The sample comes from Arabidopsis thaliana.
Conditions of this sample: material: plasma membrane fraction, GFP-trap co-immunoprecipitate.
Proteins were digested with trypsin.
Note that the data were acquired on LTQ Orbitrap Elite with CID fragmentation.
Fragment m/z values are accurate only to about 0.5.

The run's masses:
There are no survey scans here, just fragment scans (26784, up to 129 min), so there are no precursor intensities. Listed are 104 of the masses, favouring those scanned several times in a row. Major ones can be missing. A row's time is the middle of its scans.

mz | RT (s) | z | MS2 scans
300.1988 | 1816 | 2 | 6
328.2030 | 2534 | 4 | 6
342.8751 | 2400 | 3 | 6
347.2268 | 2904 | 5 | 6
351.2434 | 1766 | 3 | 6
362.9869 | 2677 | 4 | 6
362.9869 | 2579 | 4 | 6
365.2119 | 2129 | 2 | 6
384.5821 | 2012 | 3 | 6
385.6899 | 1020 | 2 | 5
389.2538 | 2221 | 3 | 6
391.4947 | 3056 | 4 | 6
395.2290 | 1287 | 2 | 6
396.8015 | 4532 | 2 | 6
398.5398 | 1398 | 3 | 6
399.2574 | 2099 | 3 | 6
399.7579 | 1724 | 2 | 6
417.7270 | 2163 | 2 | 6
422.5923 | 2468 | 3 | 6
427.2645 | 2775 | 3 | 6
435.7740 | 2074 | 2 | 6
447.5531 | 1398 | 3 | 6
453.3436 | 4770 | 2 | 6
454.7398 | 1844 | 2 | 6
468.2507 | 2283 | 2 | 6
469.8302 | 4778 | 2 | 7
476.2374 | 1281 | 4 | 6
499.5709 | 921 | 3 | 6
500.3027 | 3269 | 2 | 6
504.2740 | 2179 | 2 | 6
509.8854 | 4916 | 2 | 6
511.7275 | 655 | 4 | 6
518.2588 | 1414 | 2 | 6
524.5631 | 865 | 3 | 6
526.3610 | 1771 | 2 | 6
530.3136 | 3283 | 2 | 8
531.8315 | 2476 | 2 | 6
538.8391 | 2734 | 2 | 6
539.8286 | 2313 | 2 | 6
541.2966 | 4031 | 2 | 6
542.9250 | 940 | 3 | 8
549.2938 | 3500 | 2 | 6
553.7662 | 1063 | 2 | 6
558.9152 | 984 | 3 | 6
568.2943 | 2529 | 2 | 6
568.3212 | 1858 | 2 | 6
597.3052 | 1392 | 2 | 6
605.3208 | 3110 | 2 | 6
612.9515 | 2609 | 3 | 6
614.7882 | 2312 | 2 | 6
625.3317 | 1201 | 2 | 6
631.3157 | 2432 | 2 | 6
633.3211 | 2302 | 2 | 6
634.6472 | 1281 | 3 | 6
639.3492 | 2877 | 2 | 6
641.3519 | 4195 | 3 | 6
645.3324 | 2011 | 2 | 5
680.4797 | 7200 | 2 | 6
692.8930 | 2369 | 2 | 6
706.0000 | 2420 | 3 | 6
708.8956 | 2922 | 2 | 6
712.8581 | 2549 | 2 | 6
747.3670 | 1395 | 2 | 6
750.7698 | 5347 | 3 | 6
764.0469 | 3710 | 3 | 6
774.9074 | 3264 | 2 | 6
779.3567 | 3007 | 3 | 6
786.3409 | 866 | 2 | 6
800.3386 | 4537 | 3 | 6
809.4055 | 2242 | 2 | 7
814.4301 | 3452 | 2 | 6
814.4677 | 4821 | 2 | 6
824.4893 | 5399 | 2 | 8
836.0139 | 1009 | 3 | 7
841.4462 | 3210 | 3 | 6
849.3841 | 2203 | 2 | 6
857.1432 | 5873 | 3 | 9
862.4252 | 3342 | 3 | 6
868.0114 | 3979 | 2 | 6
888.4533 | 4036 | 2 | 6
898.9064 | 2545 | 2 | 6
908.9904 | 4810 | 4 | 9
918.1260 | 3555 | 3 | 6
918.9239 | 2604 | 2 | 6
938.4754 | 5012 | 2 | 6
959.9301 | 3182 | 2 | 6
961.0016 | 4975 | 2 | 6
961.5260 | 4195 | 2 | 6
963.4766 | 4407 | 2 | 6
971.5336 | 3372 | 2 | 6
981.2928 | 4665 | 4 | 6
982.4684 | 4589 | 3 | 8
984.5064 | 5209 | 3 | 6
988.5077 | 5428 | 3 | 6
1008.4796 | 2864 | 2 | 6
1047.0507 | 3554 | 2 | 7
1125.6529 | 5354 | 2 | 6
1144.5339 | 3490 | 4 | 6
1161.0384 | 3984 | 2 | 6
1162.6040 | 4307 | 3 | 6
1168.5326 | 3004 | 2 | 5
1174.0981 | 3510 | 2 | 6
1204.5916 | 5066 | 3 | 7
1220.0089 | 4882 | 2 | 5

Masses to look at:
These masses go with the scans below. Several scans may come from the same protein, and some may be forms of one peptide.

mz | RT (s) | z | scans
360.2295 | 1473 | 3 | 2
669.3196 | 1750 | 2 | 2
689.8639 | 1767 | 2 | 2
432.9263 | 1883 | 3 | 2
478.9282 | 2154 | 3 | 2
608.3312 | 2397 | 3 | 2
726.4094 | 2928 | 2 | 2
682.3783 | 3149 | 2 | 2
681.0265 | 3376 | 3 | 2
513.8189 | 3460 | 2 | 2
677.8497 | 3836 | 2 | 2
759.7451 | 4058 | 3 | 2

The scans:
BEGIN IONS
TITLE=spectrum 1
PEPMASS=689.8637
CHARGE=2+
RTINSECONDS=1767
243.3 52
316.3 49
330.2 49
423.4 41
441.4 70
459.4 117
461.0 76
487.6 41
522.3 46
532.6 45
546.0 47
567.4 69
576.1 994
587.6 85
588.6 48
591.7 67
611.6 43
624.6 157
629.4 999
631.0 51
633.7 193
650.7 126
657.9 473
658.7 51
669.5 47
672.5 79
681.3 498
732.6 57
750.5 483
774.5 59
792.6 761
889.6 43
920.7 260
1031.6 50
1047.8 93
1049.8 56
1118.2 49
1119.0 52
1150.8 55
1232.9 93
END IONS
Peptide: IDTEKYPSLANK (99%)
Assigned peaks:
m/z 243.3: y2-H2O
m/z 330.2: b3
m/z 441.4: b4-H2O
m/z 459.4: b4
m/z 461.0: y8++
m/z 532.6: y5
m/z 576.1: y10++
m/z 587.6: b5
m/z 611.6: y6-H2O
m/z 624.6: y11-H2O++
m/z 629.4: y6
m/z 633.7: y11++
m/z 681.3: prec-H2O++
m/z 732.6: b6-H2O
m/z 750.5: b6
m/z 774.5: y7-H2O
m/z 792.6: y7
m/z 920.7: y8
m/z 1047.8: b9
m/z 1049.8: y9
m/z 1119.0: b10
m/z 1150.8: y10
m/z 1232.9: b11

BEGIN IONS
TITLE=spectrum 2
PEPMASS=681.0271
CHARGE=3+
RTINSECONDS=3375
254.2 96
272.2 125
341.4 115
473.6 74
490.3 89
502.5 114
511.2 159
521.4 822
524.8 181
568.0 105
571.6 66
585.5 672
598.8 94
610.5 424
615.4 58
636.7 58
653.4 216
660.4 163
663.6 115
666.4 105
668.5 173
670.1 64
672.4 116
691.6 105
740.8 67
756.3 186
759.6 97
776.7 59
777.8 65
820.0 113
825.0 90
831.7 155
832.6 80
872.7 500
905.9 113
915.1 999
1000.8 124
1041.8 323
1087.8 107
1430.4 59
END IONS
Peptide: LVW[Trp->Kynurenin]EQVLKPLYGM[Oxidation]TTDK (90%)
Assigned peaks:
m/z 521.4: y9++
m/z 585.5: y10++
m/z 610.5: y15+++
m/z 660.4: b5
m/z 668.5: y6
m/z 691.6: y12++
m/z 759.6: b6
m/z 820.0: y14++
m/z 831.7: y7 or b14-NH3++
m/z 872.7: b7
m/z 915.1: y15++
m/z 1000.8: b8
m/z 1041.8: y9

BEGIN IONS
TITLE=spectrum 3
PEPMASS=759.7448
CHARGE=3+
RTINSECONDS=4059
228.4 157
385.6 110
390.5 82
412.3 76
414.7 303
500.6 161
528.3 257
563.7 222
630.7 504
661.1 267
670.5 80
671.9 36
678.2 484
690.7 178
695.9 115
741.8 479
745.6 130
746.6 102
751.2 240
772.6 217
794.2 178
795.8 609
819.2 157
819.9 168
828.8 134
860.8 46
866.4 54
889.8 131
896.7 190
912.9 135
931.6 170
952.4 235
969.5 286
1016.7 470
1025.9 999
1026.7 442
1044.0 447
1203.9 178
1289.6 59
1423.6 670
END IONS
Peptide: VQFSDLW[Trp->Kynurenin]DQKDGIAAVVLLR (35%); else none of these (65%)
Assigned peaks:
m/z 228.4: b2
m/z 500.6: y4
m/z 670.5: y6
m/z 690.7: b6 or y13-H2O++
m/z 741.8: y7
m/z 795.8: b14-H2O++
m/z 889.8: b16++
m/z 952.4: y17++
m/z 1025.9: y18++

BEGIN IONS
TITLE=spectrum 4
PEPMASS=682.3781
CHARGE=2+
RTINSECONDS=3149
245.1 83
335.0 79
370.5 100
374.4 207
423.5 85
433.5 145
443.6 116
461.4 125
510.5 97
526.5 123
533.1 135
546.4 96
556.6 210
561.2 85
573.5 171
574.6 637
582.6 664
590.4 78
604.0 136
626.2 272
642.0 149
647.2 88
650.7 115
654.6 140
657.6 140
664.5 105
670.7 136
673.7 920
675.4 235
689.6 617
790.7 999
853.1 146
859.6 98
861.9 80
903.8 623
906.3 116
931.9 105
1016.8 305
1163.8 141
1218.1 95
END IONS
Peptide: LSM[Oxidation]LLTDSLNIK (99%)
Assigned peaks:
m/z 374.4: y3
m/z 433.5: a4
m/z 443.6: y8-H2O++ or b4-H2O
m/z 461.4: b4
m/z 556.6: y5-H2O or b5-H2O
m/z 573.5: y10-H2O++
m/z 574.6: y5 or b5
m/z 582.6: y10++
m/z 626.2: y11++
m/z 657.6: b6-H2O
m/z 673.7: prec-H2O++
m/z 689.6: y6
m/z 790.7: y7
m/z 859.6: b8-H2O
m/z 903.8: y8
m/z 1016.8: y9
m/z 1163.8: y10

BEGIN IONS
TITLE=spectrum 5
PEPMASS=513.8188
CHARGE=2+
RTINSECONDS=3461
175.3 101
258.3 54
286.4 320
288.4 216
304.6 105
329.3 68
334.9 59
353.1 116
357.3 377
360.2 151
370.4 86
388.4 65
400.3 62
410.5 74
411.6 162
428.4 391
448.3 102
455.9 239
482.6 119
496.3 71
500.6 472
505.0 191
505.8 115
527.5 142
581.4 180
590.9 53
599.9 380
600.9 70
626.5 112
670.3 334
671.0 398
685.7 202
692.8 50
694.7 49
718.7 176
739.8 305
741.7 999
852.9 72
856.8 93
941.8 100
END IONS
Peptide: DGIAAVVLLR (99%)
Assigned peaks:
m/z 175.3: y1
m/z 258.3: a3
m/z 286.4: b3
m/z 288.4: y2
m/z 329.3: a4
m/z 357.3: b4
m/z 410.5: b5-H2O
m/z 428.4: b5
m/z 500.6: y4
m/z 505.0: prec-H2O++
m/z 527.5: b6
m/z 599.9: y5
m/z 600.9: y5 iso1
m/z 626.5: b7
m/z 739.8: b8
m/z 741.7: y7

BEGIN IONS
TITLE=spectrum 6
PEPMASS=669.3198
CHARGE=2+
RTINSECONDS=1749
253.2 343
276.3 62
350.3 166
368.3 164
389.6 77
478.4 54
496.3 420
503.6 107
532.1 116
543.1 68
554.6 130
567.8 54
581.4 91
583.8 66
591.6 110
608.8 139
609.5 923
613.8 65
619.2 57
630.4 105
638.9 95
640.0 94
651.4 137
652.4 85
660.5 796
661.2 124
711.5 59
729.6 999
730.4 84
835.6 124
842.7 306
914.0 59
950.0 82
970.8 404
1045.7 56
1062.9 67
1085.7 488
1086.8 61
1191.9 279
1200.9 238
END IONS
Peptide: HDDGALPENLEK (99%)
Assigned peaks:
m/z 253.2: b2
m/z 276.3: y2
m/z 350.3: b3-H2O
m/z 368.3: b3
m/z 389.6: y3
m/z 478.4: b5-H2O
m/z 496.3: b5
m/z 503.6: y4
m/z 532.1: b10++
m/z 581.4: a6
m/z 591.6: b6-H2O
m/z 609.5: b6
m/z 660.5: prec-H2O++
m/z 711.5: y6-H2O
m/z 729.6: y6
m/z 730.4: y6 iso1
m/z 835.6: b8
m/z 842.7: y7
m/z 970.8: y9
m/z 1045.7: b10-NH3
m/z 1062.9: b10
m/z 1085.7: y10
m/z 1086.8: y10 iso1
m/z 1191.9: b11
m/z 1200.9: y11

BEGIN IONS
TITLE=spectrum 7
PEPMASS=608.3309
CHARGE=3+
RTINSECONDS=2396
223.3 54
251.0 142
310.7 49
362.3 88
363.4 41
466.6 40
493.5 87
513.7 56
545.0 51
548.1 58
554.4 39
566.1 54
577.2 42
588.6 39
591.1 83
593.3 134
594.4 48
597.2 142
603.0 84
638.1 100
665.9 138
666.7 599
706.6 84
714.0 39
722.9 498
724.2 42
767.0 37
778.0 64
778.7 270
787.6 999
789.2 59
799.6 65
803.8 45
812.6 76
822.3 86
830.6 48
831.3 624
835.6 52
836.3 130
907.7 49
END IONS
Peptide: YSELGSVKEELELAKK (90%)
Assigned peaks:
m/z 223.3: a2
m/z 251.0: b2
m/z 588.6: y5
m/z 665.9: y12++
m/z 722.9: y13++
m/z 812.6: y7-H2O

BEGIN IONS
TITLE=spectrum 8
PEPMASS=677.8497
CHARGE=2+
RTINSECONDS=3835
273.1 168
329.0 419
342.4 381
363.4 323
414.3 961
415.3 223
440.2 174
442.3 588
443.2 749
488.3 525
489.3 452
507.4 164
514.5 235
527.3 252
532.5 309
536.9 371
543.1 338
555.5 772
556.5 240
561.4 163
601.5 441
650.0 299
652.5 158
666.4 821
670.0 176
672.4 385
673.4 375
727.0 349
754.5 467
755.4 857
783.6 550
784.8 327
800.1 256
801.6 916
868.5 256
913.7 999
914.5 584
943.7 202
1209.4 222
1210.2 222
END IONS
Peptide: C[Pyro-carbamidomethyl]AGGIIQAIGHFK (70%); else none of these (30%)
Assigned peaks:
m/z 329.0: b4
m/z 442.3: b5
m/z 488.3: y4
m/z 527.3: a6
m/z 555.5: b6
m/z 556.5: b6 iso1
m/z 601.5: y5
m/z 672.4: y6
m/z 754.5: b8
m/z 913.7: y8

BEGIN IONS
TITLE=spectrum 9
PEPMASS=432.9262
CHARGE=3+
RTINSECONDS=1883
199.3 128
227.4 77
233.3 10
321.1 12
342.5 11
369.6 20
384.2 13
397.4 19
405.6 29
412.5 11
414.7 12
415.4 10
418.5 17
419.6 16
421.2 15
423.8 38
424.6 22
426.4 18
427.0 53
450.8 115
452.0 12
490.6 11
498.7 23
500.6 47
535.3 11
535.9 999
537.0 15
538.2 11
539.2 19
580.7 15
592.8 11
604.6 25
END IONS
Peptide: LIAVGVGTPDKAR (90%)
Assigned peaks:
m/z 199.3: a2 or b4++
m/z 427.0: prec-H2O+++
m/z 450.8: y9++
m/z 500.6: y10++
m/z 535.9: y11++

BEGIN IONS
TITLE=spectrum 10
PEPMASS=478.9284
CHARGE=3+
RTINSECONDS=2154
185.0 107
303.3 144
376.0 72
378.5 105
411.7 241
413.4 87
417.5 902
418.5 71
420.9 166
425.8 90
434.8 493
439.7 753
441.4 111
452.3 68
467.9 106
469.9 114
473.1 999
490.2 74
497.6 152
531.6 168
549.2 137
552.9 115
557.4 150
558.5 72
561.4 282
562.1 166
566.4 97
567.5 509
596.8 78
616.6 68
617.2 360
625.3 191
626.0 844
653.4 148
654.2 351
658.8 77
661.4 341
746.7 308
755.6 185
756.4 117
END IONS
Peptide: LKAHPNLDEIER (35%); else none of these (65%)
Assigned peaks:
m/z 417.5: y3
m/z 418.5: y3 iso1
m/z 441.4: y11+++
m/z 473.1: prec-H2O+++
m/z 552.9: y9-H2O++
m/z 557.4: b10-H2O++
m/z 562.1: y9++
m/z 566.4: b10++
m/z 661.4: y5 or b6

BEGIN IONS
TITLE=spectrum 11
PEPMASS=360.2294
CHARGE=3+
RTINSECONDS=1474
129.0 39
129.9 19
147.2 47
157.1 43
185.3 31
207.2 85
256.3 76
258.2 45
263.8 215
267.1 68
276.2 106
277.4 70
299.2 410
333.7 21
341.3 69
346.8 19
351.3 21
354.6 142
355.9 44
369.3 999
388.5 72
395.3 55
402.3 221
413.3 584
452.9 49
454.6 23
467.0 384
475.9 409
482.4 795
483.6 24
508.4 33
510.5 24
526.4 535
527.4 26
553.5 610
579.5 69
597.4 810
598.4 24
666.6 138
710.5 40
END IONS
Peptide: RVLIALHEK (99%)
Assigned peaks:
m/z 147.2: y1
m/z 185.3: b3++
m/z 207.2: y3++
m/z 256.3: b2
m/z 258.2: y2-H2O
m/z 263.8: y4++
m/z 276.2: y2
m/z 299.2: y5++
m/z 341.3: a3
m/z 351.3: b3-H2O
m/z 354.6: prec-H2O+++
m/z 355.9: y6++
m/z 369.3: b3
m/z 395.3: y3-H2O
m/z 402.3: b7++
m/z 413.3: y3
m/z 467.0: b8++
m/z 482.4: b4
m/z 483.6: b4 iso1
m/z 526.4: y4
m/z 527.4: y4 iso1
m/z 553.5: b5
m/z 579.5: y5-H2O
m/z 597.4: y5
m/z 598.4: y5 iso1
m/z 666.6: b6
m/z 710.5: y6

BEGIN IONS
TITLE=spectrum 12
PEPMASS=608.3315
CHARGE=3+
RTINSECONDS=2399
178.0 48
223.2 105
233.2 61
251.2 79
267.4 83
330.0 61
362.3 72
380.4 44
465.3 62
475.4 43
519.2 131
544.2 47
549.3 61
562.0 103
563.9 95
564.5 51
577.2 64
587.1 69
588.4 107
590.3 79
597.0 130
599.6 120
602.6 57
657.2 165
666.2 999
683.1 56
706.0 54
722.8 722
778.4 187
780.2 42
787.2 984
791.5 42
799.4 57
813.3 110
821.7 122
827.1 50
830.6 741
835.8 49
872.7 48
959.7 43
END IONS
Same precursor as scan 7 and at about the same time. Shared peaks include scan 7's b2, y5, y12++ and y13++.
Peptide: YSELGSVKEELELAKK (99%)
Assigned peaks:
m/z 223.2: a2
m/z 233.2: b2-H2O
m/z 251.2: b2
m/z 362.3: b3-H2O
m/z 380.4: b3
m/z 465.3: a4
m/z 475.4: b4-H2O
m/z 519.2: y14-H2O+++
m/z 562.0: b10++
m/z 588.4: y5
m/z 602.6: prec-H2O+++
m/z 657.2: y12-H2O++
m/z 666.2: y12++
m/z 683.1: b12++
m/z 722.8: y13++
m/z 778.4: y14-H2O++ or y14-NH3++
m/z 787.2: y14++
m/z 821.7: y15-H2O++
m/z 830.6: y7 or y15++
m/z 959.7: y8

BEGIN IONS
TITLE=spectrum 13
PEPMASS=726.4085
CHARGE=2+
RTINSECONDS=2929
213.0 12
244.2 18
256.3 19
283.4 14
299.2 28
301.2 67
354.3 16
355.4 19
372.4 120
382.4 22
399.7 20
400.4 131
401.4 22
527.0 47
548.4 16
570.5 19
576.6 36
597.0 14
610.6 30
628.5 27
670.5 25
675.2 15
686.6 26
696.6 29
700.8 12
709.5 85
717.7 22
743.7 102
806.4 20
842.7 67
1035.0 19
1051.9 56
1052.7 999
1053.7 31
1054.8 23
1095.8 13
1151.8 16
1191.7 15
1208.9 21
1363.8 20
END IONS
Peptide: VSNVPIVN[Deamidated]GVDLPK (98%)
Assigned peaks:
m/z 301.2: b3
m/z 372.4: a4 or y7++
m/z 382.4: b4-H2O
m/z 400.4: b4
m/z 401.4: b4 iso1
m/z 527.0: y10++
m/z 576.6: y11++
m/z 628.5: y6
m/z 709.5: b7
m/z 717.7: prec-H2O++
m/z 743.7: y7
m/z 842.7: y8
m/z 1052.7: y10
m/z 1053.7: y10 iso1
m/z 1095.8: b11
m/z 1208.9: b12

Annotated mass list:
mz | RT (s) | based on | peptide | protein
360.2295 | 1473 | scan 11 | RVLIALHEK | GSTF6 (or a close relative)
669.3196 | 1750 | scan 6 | HDDGALPENLEK | RP1
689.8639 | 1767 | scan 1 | IDTEKYPSLANK | At1g43560 (or a close relative)
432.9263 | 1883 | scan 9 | LIAVGVGTPDKAR | Thioredoxin superfamily protein (Q8L5Y8)
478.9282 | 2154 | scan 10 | LKAHPNLDEIER (only a guess) | RPT2, if the peptide is right
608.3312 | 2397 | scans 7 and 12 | YSELGSVKEELELAKK | RP1
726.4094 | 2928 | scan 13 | VSNVPIVN[Deamidated]GVDLPK | RP1
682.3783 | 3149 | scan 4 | LSM[Oxidation]LLTDSLNIK | At3g11710
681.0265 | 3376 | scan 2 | LVW[Trp->Kynurenin]EQVLKPLYGM[Oxidation]TTDK | GSTF6 (or a close relative)
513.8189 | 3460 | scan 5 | DGIAAVVLLR | Thioredoxin superfamily protein (Q8L5Y8)
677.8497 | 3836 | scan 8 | C[Pyro-carbamidomethyl]AGGIIQAIGHFK (uncertain) | SPP2, if the peptide is right
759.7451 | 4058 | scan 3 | VQFSDLW[Trp->Kynurenin]DQKDGIAAVVLLR (only a guess) | Thioredoxin superfamily protein (Q8L5Y8), if the peptide is right

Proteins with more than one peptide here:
- Scans 2 and 11: 2 peptides of Glutathione S-transferase F6 (GSTF6, P42760). These scans cover residues 17-25 and 114-130 of its 208 residues. Each could also come from a close relative.
- Scans 5 and 9: 2 peptides of Thioredoxin superfamily protein (At5g65840, Q8L5Y8). These scans cover residues 115-124 and 152-164 of its 275 residues. Scan 3 may belong here too.
- Scans 6, 7, 12 and 13: 3 peptides of Pyruvate, phosphate dikinase regulatory protein 1, chloroplastic (RP1, O49562). These scans cover residues 251-262, 289-302 and 343-358 of its 403 residues.